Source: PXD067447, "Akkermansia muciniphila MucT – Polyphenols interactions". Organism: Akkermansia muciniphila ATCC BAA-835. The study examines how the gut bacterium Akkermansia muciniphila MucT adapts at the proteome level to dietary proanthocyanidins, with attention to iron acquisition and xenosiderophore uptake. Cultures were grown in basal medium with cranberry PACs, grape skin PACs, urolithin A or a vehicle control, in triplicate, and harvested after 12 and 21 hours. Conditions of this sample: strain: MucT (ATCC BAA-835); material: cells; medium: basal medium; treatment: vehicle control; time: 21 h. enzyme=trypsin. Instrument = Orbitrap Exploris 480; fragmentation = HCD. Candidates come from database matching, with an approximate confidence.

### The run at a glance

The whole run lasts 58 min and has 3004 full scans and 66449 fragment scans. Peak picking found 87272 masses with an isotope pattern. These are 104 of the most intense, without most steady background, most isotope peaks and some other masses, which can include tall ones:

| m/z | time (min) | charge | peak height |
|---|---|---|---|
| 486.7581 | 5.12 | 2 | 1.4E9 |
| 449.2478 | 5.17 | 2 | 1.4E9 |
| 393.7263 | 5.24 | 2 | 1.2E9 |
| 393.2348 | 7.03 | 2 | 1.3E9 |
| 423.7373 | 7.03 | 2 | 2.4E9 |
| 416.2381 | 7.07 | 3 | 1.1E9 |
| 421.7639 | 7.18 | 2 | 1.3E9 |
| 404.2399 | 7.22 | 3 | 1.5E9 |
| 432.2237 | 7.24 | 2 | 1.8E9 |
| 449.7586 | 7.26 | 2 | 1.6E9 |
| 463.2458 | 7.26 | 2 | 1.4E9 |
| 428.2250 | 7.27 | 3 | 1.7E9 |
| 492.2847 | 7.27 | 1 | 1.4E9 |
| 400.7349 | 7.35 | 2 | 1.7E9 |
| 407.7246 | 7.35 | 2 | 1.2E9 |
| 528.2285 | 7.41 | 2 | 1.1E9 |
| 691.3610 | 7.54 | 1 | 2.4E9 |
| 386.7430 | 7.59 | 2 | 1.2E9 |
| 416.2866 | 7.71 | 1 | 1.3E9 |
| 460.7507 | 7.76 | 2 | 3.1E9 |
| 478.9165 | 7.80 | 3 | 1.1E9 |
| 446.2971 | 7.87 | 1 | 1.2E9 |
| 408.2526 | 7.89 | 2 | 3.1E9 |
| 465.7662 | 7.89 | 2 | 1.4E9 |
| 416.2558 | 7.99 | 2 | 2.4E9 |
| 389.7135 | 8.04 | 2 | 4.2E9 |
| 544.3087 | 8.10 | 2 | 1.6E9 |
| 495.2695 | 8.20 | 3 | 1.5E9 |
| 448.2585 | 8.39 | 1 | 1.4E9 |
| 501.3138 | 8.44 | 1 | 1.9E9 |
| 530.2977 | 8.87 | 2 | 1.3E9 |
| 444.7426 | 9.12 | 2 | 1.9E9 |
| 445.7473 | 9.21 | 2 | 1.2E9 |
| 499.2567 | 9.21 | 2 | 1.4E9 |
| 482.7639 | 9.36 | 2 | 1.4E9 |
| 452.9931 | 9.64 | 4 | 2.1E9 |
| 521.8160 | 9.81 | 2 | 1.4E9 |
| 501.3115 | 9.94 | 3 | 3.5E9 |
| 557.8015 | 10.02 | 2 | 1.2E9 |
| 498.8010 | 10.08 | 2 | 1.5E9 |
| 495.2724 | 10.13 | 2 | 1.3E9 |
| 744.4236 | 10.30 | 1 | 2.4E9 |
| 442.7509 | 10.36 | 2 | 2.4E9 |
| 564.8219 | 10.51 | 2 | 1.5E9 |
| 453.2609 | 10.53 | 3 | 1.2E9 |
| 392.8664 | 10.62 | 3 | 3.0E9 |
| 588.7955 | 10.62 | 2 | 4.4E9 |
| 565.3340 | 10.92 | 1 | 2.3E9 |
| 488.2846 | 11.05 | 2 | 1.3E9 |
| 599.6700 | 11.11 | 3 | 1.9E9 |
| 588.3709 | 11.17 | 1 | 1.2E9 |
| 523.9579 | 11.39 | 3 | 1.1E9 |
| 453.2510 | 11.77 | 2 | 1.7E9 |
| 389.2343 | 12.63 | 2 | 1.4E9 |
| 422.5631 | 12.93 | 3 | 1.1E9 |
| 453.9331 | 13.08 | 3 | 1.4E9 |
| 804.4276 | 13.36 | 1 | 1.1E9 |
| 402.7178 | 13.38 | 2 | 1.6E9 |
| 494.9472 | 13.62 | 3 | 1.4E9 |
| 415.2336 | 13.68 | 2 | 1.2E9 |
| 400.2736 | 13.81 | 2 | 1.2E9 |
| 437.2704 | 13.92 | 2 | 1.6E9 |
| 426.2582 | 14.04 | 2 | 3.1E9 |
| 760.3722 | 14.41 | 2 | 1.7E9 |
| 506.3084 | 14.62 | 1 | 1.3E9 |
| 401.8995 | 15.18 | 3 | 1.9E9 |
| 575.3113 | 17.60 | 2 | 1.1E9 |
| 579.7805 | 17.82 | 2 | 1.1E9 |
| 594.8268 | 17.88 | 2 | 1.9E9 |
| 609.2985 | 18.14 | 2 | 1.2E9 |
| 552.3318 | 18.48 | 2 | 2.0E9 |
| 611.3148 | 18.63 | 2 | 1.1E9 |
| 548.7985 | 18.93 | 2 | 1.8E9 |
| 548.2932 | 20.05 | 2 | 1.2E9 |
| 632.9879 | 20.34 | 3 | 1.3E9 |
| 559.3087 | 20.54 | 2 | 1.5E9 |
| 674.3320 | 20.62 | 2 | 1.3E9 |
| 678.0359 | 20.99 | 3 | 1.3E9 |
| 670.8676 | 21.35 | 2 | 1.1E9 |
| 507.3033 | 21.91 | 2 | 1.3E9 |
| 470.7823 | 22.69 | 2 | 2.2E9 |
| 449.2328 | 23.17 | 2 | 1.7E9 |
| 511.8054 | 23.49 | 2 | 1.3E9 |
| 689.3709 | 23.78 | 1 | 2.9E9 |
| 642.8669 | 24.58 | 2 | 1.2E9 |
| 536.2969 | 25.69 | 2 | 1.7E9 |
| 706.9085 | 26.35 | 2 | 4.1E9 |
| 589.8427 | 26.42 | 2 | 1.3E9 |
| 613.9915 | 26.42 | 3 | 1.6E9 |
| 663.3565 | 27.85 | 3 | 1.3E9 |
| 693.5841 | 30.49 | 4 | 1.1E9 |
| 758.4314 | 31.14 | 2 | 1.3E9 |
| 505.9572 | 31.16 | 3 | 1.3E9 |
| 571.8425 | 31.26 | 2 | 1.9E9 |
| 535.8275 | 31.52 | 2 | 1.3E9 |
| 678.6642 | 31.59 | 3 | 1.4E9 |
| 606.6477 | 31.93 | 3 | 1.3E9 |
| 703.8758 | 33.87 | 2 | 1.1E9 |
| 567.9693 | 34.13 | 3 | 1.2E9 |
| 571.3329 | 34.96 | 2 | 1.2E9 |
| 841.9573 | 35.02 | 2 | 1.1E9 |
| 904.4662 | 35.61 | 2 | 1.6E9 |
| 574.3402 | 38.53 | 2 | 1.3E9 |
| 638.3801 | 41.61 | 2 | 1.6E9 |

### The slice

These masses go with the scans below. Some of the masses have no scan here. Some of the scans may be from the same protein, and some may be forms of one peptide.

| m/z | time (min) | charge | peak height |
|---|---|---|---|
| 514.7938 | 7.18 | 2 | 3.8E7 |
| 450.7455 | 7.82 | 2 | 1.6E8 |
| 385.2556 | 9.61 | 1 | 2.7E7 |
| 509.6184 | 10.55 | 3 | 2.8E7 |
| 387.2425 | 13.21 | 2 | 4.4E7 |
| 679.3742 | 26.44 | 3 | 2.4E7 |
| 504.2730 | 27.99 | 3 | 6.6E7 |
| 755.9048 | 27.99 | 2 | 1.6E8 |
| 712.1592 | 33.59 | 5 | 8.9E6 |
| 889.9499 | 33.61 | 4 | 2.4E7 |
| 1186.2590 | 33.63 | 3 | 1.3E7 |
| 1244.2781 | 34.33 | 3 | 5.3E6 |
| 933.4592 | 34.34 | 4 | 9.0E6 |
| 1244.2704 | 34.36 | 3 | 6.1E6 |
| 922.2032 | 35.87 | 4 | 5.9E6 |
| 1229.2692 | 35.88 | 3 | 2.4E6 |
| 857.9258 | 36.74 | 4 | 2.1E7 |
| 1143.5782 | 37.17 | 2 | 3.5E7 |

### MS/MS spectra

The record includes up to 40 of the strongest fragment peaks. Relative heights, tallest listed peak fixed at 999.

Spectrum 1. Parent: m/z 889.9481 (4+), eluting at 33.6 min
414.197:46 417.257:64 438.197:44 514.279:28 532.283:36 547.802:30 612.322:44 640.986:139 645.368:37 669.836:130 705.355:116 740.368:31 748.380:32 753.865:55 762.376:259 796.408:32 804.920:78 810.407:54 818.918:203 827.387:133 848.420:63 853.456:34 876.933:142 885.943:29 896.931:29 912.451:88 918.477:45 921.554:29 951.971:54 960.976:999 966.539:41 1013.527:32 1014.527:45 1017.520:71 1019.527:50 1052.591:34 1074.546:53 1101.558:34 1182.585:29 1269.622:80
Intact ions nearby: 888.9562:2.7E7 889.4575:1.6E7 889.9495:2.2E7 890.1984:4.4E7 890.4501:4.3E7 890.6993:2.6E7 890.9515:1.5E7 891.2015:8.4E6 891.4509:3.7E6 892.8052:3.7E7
Annotation:
417.257 y3 +NRK
532.283 y4 +D
645.368 y5 +L
918.477 y7 +SW
1019.527 y8 +T
1182.585 y9 +Y
1269.622 y10 +S
848.420 y14(2+)
876.933 y15(2+) +G
912.451 y16(2+) +A
960.976 y17(2+) +P
640.986 y17(3+)
1017.520 y18(2+) +L
1074.546 y19(2+) +N
514.279 b4
740.368 b6 +PE
853.456 b7 +I
966.539 b8 +L
547.802 b10(2+) +GA
612.322 b11(2+) +E
669.836 b12(2+) +D
705.355 b13(2+) +A
762.376 b14(2+) +N
818.918 b15(2+) +L
951.971 y17-H2O(2+)
753.865 b14-NH3(2+)
810.407 b15-NH3(2+)
414.197 int DANL
438.197 int PAGPD
Interpretation: NDKRPEILGAEDANLPAGPDTISYTSWLDNRK
Confidence: 0.99
From: Prepilin-type N-terminal cleavage/methylation domain-containing protein (Amuc_0563, B2UPC3)

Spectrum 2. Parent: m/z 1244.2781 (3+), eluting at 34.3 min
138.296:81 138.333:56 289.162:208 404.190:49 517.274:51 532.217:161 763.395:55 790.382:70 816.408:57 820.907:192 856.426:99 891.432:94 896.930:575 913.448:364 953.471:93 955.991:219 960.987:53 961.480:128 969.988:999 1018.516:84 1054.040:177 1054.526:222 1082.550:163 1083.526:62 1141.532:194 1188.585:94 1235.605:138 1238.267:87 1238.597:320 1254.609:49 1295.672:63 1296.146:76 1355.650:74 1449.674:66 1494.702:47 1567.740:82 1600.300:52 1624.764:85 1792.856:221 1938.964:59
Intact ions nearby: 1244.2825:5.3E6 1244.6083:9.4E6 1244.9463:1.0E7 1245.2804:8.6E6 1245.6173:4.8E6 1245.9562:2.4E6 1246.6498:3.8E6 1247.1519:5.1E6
Annotation:
289.162 y2 +NR
404.190 y3 +D
517.274 y4 +L
790.382 y6 +SW
891.432 y7 +T
1141.532 y9 +SY
1254.609 y10 +I
1355.650 y11 +T
1567.740 y13 +PD
1624.764 y14 +G
1792.856 y16 +PA
896.930 y16(2+)
953.471 y17(2+) +L
1600.300 y29(2+)
532.217 b4
816.408 b6 +KR
763.395 b13(2+)
820.907 b14(2+) +D
856.426 b15(2+) +A
913.448 b16(2+) +N
1938.964 b17 +L
969.988 b17(2+)
1018.516 b18(2+) +P
1054.040 b19(2+) +A
1082.550 b20(2+) +G
1188.585 b22(2+) +PD
960.987 b17-H2O(2+)
961.480 b17-NH3(2+)
1238.267 prec-H2O(3+)
1238.597 prec-NH3(3+)
Interpretation: C[Propionamide]KNDKRPEILGAEDANLPAGPDTISYTSWLDNR
Confidence: 0.65
From: Prepilin-type N-terminal cleavage/methylation domain-containing protein (Amuc_0563, B2UPC3), if the peptide is right

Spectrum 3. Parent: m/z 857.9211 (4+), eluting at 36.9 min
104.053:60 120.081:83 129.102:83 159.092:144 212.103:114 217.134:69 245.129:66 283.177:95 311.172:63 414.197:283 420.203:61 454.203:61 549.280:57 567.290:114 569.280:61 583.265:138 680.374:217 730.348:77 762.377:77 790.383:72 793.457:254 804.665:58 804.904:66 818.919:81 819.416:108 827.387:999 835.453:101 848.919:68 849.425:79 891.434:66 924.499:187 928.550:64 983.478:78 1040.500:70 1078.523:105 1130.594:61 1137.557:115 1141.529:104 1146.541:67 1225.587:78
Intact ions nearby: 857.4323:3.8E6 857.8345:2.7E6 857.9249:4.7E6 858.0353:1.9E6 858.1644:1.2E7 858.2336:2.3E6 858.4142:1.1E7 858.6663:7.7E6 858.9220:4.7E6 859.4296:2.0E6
Compared with scan 1, this peptide measures about 128.11 Da lighter. The peaks in common include scan 1's b14(2+) and b15(2+). Shifted by that mass: scan 1's y7 to 790.383 (y6 here), y8 to 891.434 (y7 here), y10 to 1141.529 (y9 here).
Annotation:
790.383 y6
891.434 y7 +T
1141.529 y9 +SY
762.377 b14(2+)
818.919 b15(2+) +L
159.092 immonium W
819.416 b15(2+)+i
Interpretation: NDKRPEILGAEDANLPAGPDTISYTSWLDNR
Confidence: 0.60
From: Prepilin-type N-terminal cleavage/methylation domain-containing protein (Amuc_0563, B2UPC3), if the peptide is right
Apparently also in the isolation window: SQHTLIIMPTWNDEKNGPDNPGGVPFYGMGR, 4+, precursor 857.91. Ions: y4 420.203, b4 454.203, b5 567.290, y5 583.265, b6 680.374, b7 793.457, y7 827.387, b8 924.499, y9 983.478, y10 1040.500, y11 1137.557

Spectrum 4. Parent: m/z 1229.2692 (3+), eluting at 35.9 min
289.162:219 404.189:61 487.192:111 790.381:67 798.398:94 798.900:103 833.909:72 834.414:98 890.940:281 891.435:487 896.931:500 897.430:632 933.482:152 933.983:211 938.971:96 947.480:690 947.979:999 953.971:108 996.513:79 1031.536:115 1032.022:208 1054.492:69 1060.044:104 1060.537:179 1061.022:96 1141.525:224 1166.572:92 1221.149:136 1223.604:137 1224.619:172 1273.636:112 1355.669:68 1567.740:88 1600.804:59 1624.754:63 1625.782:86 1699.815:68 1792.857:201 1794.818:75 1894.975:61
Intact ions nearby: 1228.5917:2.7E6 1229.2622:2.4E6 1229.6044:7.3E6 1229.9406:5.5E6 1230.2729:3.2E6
Annotation:
289.162 y2 +NR
404.189 y3 +D
790.381 y6 +SWL
891.435 y7 +T
1054.492 y8 +Y
1141.525 y9 +S
1355.669 y11 +TI
1567.740 y13 +PD
1624.754 y14 +G
1792.857 y16 +PA
896.931 y16(2+)
487.192 b4
798.398 b14(2+)
833.909 b15(2+) +A
890.940 b16(2+) +N
947.480 b17(2+) +L
1031.536 b19(2+) +PA
1060.044 b20(2+) +G
938.971 b17-NH3(2+)
1223.604 prec-NH3(3+)
798.900 b14(2+)+i
834.414 b15(2+)+i
897.430 y16(2+)+i
947.979 b17(2+)+i
1060.537 b20(2+)+i
Interpretation: [Delta:H(2)C(2)]-CKNDKRPEILGAEDANLPAGPDTISYTSWLDNR
Confidence: 0.25
From: Prepilin-type N-terminal cleavage/methylation domain-containing protein (Amuc_0563, B2UPC3), if the peptide is right

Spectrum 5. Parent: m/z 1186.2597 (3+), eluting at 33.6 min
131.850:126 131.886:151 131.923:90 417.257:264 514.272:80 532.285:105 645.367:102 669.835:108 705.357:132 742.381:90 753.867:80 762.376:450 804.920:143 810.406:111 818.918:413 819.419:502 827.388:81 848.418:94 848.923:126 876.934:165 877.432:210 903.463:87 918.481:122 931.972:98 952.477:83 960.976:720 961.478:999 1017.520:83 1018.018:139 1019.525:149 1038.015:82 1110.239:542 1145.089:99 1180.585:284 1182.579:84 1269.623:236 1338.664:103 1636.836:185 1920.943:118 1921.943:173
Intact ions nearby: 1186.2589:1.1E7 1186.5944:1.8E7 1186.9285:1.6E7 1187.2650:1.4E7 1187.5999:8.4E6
Same neutral mass as scan 1, at another charge and at about the same time. Shared peaks include that scan's y7, y8, y9, y10, y14(2+), y15(2+), y17(2+) and y18(2+).
Annotation:
417.257 y3 +NRK
532.285 y4 +D
645.367 y5 +L
918.481 y7 +SW
1019.525 y8 +T
1182.579 y9 +Y
1269.623 y10 +S
742.381 y12(2+) +TI
848.418 y14(2+) +PD
876.934 y15(2+) +G
1920.943 y17 +PA
960.976 y17(2+)
1017.520 y18(2+) +L
514.272 b4
1338.664 b12
669.835 b12(2+)
705.357 b13(2+) +A
762.376 b14(2+) +N
1636.836 b15 +L
818.918 b15(2+)
753.867 b14-NH3(2+)
810.406 b15-NH3(2+)
1180.585 prec-NH3(3+)
819.419 b15(2+)+i
848.923 y14(2+)+i
877.432 y15(2+)+i
961.478 y17(2+)+i
1018.018 y18(2+)+i
1921.943 y17+i
Interpretation: NDKRPEILGAEDANLPAGPDTISYTSWLDNRK
Confidence: 0.90
From: Prepilin-type N-terminal cleavage/methylation domain-containing protein (Amuc_0563, B2UPC3)

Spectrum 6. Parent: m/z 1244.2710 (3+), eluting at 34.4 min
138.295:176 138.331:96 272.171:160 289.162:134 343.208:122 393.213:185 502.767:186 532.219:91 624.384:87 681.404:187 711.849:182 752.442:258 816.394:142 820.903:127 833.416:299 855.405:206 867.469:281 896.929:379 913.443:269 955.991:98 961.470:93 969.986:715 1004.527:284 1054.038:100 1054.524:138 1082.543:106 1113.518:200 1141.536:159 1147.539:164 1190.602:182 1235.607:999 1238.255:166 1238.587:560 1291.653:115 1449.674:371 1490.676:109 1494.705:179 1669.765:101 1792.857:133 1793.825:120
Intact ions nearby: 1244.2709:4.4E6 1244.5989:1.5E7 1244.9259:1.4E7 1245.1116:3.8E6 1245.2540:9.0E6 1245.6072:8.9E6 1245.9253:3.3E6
Annotation:
289.162 y2 +NR
1141.536 y9
1792.857 y16
896.929 y16(2+)
532.219 b4
820.903 b14(2+)
913.443 b16(2+) +AN
969.986 b17(2+) +L
1054.038 b19(2+) +PA
1082.543 b20(2+) +G
1449.674 y27-NH3(2+)
961.470 b17-NH3(2+)
1238.255 prec-H2O(3+)
1238.587 prec-NH3(3+)
Interpretation: C[Propionamide]KNDKRPEILGAEDANLPAGPDTISYTSWLDNR
Confidence: 0.35
From: Prepilin-type N-terminal cleavage/methylation domain-containing protein (Amuc_0563, B2UPC3), if the peptide is right

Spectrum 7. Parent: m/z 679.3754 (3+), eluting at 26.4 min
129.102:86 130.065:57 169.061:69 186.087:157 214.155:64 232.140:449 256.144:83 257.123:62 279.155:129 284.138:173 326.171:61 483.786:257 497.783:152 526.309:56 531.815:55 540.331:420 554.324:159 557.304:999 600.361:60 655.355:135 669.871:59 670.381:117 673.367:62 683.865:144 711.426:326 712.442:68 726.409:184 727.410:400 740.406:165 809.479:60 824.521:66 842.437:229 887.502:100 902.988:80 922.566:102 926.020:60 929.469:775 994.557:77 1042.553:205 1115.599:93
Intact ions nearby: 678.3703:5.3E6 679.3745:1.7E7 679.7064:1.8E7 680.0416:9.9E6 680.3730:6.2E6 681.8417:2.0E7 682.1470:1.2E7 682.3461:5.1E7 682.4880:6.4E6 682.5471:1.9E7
Annotation:
232.140 y2 +GR
557.304 y5 +PID
279.155 y5(2+)
727.410 y7 +GI
842.437 y8 +D
929.469 y9 +S
1042.553 y10 +I
926.020 y17(2+)
186.087 b2 +GQ
257.123 b3 +A
526.309 b5 +LR
711.426 b7 +GK
994.557 b9 +PW
497.783 b9(2+)
554.324 b10(2+) +I
655.355 b12(2+) +SD
683.865 b13(2+) +G
740.406 b14(2+) +I
902.988 b17(2+) +PID
169.061 b2-NH3
673.367 prec-H2O(3+)
256.144 int PW-CO
284.138 int PW
326.171 int PID
Interpretation: GQALRGKPWISDGIPIDGR
Confidence: 0.99
From: Prepilin-type N-terminal cleavage/methylation domain-containing protein (Amuc_0563, B2UPC3)

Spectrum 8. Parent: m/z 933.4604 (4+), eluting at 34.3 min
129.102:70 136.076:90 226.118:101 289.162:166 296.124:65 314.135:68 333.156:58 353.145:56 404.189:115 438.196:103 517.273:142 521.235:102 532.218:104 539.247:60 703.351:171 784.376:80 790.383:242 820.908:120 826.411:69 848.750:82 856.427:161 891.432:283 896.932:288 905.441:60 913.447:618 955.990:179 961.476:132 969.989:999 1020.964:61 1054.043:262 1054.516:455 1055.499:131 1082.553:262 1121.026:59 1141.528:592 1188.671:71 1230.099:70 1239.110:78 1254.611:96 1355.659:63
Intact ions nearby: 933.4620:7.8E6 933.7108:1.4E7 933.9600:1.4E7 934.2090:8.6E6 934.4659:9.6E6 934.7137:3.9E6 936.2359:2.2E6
Annotation:
289.162 y2 +NR
404.189 y3 +D
517.273 y4 +L
703.351 y5 +W
790.383 y6 +S
891.432 y7 +T
1141.528 y9 +SY
1254.611 y10 +I
1355.659 y11 +T
784.376 y13(2+) +PD
896.932 y16(2+) +PAG
532.218 b4
820.908 b14(2+)
856.427 b15(2+) +A
913.447 b16(2+) +N
969.989 b17(2+) +L
1054.043 b19(2+) +PA
1082.553 b20(2+) +G
1239.110 b23(2+) +PDT
826.411 b23(3+)
961.476 b17-NH3(2+)
1230.099 b23-H2O(2+)
226.118 int PAG
296.124 int PDT-H2O
314.135 int PDT
438.196 int PAGPD
539.247 int PAGPDT
136.076 immonium Y
Interpretation: C[Propionamide]KNDKRPEILGAEDANLPAGPDTISYTSWLDNR
Confidence: 0.65
From: Prepilin-type N-terminal cleavage/methylation domain-containing protein (Amuc_0563, B2UPC3), if the peptide is right

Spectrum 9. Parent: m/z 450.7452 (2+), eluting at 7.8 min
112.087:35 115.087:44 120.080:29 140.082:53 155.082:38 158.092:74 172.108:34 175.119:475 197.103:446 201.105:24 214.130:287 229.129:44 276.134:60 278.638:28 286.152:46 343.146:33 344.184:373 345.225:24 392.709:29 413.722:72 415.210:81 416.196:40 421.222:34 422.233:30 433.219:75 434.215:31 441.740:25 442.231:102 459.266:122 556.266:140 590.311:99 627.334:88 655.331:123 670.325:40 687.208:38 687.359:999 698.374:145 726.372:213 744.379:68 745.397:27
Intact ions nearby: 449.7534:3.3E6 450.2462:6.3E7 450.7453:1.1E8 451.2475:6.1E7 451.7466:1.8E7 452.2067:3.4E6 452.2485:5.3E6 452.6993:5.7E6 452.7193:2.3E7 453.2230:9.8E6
Annotation:
175.119 y1 +R
345.225 y3 +VA
459.266 y4 +N
590.311 y5 +M
687.359 y6 +P
344.184 y6(2+)
422.233 y7(2+) +R
214.130 b2 +GR
556.266 b5 +PMN
278.638 b5(2+)
655.331 b6 +V
726.372 b7 +A
158.092 y1-NH3
229.129 y2-NH3
670.325 y6-NH3
413.722 y7-NH3(2+)
197.103 b2-NH3
698.374 a7
441.740 prec-H2O(2+)
343.146 int PMN
416.196 int MNVA
112.087 immonium R-NH3
Interpretation: GRPMNVAR
Confidence: 0.99
From: Prepilin-type N-terminal cleavage/methylation domain-containing protein (Amuc_0563, B2UPC3)

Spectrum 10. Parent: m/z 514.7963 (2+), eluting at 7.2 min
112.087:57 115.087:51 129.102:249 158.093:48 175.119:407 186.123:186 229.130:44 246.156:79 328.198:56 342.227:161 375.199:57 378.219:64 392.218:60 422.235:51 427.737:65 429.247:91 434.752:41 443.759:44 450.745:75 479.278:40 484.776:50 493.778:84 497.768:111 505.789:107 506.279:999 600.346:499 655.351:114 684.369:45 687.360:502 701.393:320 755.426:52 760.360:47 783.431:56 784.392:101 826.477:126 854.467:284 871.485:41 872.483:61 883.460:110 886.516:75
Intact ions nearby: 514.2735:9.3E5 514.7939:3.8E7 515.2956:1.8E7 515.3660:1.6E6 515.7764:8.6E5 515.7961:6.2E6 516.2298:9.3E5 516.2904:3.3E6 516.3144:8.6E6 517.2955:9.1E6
Compared with scan 9, this peptide measures about 128.10 Da heavier. Shared peaks include that scan's y1, y6 and y7(2+). Shifted by that mass: that scan's b2 to 342.227 (b3 here), b6 to 783.431 (b7 here), b7 to 854.467 (b8 here).
Annotation:
175.119 y1 +R
246.156 y2 +A
687.360 y6
422.235 y7(2+) +R
450.745 y8(2+) +G
186.123 b2 +KG
342.227 b3 +R
783.431 b7
392.218 b7(2+)
854.467 b8 +A
427.737 b8(2+)
158.093 y1-NH3
229.130 y2-NH3
328.198 y3-NH3
883.460 y8-NH3
826.477 a8
505.789 prec-H2O(2+)
506.279 prec-NH3(2+)
112.087 immonium R-NH3
Interpretation: KGRPMNVAR
Confidence: 0.90
From: Prepilin-type N-terminal cleavage/methylation domain-containing protein (Amuc_0563, B2UPC3)

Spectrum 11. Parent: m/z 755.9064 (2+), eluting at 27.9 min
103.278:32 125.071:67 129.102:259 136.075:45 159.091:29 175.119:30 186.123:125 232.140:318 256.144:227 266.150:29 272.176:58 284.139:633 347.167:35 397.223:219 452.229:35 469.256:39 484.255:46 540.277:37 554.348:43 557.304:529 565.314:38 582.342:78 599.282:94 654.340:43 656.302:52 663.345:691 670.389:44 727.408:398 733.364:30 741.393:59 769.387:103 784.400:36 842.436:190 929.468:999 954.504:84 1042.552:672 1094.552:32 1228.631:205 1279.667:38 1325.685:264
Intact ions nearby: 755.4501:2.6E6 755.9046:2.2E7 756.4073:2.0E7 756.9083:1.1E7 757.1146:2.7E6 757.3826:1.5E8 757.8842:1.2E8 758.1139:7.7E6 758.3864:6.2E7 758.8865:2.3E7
Compared with scan 7, this peptide measures about 525.31 Da lighter. The peaks in common include scan 7's y2, y5, y7, y8, y9 and y10. Moved by the same mass: scan 7's b7 to 186.123 (b2 here), b9 to 469.256 (b4 here).
Annotation:
175.119 y1 +R
232.140 y2 +G
347.167 y3 +D
557.304 y5 +PI
670.389 y6 +I
727.408 y7 +G
842.436 y8 +D
929.468 y9 +S
1042.552 y10 +I
1228.631 y11 +W
1325.685 y12 +P
663.345 y12(2+)
186.123 b2 +GK
469.256 b4 +PW
582.342 b5 +I
784.400 b7 +SD
954.504 b9 +GI
1279.667 b12 +PID
540.277 y5-NH3
654.340 y12-H2O(2+)
266.150 b3-NH3
452.229 b4-NH3
565.314 b5-NH3
554.348 a5
256.144 int PW-CO
284.139 int PW
397.223 int PWI
484.255 int PWIS
599.282 int PWISD
656.302 int PWISDG
159.091 immonium W
Interpretation: GKPWISDGIPIDGR
Confidence: 0.99
From: Prepilin-type N-terminal cleavage/methylation domain-containing protein (Amuc_0563, B2UPC3)

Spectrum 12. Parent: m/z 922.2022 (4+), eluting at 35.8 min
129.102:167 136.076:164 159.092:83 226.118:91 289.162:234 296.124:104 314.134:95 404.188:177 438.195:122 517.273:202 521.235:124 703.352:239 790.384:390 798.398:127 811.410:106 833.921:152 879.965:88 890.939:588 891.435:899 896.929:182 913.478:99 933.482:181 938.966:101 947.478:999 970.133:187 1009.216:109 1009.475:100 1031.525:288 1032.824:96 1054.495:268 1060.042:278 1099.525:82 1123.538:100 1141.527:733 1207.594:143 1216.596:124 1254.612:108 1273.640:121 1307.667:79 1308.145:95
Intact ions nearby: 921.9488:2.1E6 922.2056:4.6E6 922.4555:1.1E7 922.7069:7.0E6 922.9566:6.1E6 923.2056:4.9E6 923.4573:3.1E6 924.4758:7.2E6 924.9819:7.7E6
Annotation: none made
Interpretation: unassigned

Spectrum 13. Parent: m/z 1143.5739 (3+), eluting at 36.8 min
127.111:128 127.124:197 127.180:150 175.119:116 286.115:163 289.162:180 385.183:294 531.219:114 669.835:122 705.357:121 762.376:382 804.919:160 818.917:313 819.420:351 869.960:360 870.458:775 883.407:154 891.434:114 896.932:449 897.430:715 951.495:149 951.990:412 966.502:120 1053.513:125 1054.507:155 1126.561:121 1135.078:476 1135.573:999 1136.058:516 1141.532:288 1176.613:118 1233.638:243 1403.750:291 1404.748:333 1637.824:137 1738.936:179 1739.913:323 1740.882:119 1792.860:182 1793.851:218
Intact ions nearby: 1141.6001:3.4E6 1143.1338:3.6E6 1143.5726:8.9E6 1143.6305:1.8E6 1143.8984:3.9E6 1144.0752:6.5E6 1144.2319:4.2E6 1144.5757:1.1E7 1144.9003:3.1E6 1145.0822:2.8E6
Relative to scan 5, the neutral mass is about 128.06 Da lighter. Shared peaks include scan 5's b12(2+), b13(2+), b14(2+) and b15(2+). Moved by the same mass, divided by the ion's charge: scan 5's y9 to 1054.507 (y8 here), y17 to 1792.860 (y16 here), y17(2+) to 896.932 (y16(2+) here).
Annotation:
175.119 y1 +R
289.162 y2 +N
891.434 y7
1054.507 y8 +Y
1141.532 y9 +S
1792.860 y16
896.932 y16(2+)
669.835 b12(2+)
705.357 b13(2+) +A
762.376 b14(2+) +N
818.917 b15(2+) +L
1135.573 b22-H2O(2+)
1136.058 b22-NH3(2+)
819.420 b15(2+)+i
897.430 y16(2+)+i
1793.851 y16+i
Interpretation: NDKRPEILGAEDANLPAGPDTISYTSWLDNR
Confidence: 0.90
From: Prepilin-type N-terminal cleavage/methylation domain-containing protein (Amuc_0563, B2UPC3)
Apparently also in the isolation window: NGNVYPTHGLGPIAQYMNLAR, 2+, precursor 1143.57. Ions: b3 286.115, b4 385.183, b8 883.407, b10 1053.513, y11 1233.638, y13 1403.750

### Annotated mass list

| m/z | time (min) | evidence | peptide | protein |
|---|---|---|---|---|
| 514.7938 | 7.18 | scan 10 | KGRPMNVAR | Prepilin-type N-terminal cleavage/methylation domain-containing protein (B2UPC3) |
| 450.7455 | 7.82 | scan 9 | GRPMNVAR | Prepilin-type N-terminal cleavage/methylation domain-containing protein (B2UPC3) |
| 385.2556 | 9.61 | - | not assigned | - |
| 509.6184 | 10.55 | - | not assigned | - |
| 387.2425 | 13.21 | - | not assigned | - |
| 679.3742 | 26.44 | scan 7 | GQALRGKPWISDGIPIDGR | Prepilin-type N-terminal cleavage/methylation domain-containing protein (B2UPC3) |
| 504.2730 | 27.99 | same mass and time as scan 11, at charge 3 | GKPWISDGIPIDGR | Prepilin-type N-terminal cleavage/methylation domain-containing protein (B2UPC3) |
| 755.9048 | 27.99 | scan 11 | GKPWISDGIPIDGR | Prepilin-type N-terminal cleavage/methylation domain-containing protein (B2UPC3) |
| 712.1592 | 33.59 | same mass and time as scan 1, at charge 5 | NDKRPEILGAEDANLPAGPDTISYTSWLDNRK | Prepilin-type N-terminal cleavage/methylation domain-containing protein (B2UPC3) |
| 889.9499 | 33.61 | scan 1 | NDKRPEILGAEDANLPAGPDTISYTSWLDNRK | Prepilin-type N-terminal cleavage/methylation domain-containing protein (B2UPC3) |
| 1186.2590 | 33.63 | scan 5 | NDKRPEILGAEDANLPAGPDTISYTSWLDNRK | Prepilin-type N-terminal cleavage/methylation domain-containing protein (B2UPC3) |
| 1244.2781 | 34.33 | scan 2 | C[Propionamide]KNDKRPEILGAEDANLPAGPDTISYTSWLDNR (uncertain) | Prepilin-type N-terminal cleavage/methylation domain-containing protein (B2UPC3), if the peptide is right |
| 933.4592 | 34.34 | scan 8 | C[Propionamide]KNDKRPEILGAEDANLPAGPDTISYTSWLDNR (uncertain) | Prepilin-type N-terminal cleavage/methylation domain-containing protein (B2UPC3), if the peptide is right |
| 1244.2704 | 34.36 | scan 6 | C[Propionamide]KNDKRPEILGAEDANLPAGPDTISYTSWLDNR (only a guess) | Prepilin-type N-terminal cleavage/methylation domain-containing protein (B2UPC3), if the peptide is right |
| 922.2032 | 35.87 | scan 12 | not assigned | - |
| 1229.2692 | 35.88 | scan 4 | [Delta:H(2)C(2)]-CKNDKRPEILGAEDANLPAGPDTISYTSWLDNR (only a guess) | Prepilin-type N-terminal cleavage/methylation domain-containing protein (B2UPC3), if the peptide is right |
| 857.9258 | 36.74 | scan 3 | NDKRPEILGAEDANLPAGPDTISYTSWLDNR (uncertain) | Prepilin-type N-terminal cleavage/methylation domain-containing protein (B2UPC3), if the peptide is right |
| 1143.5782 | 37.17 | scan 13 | NDKRPEILGAEDANLPAGPDTISYTSWLDNR | Prepilin-type N-terminal cleavage/methylation domain-containing protein (B2UPC3) |

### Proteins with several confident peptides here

- Scans 1, 5, 7, 9, 10, 11 and 13: 6 peptides of Prepilin-type N-terminal cleavage/methylation domain-containing protein (Amuc_0563, B2UPC3). These scans cover residues 122-180 of its 227 residues. Scans 2, 3, 4, 6 and 8 may belong here too.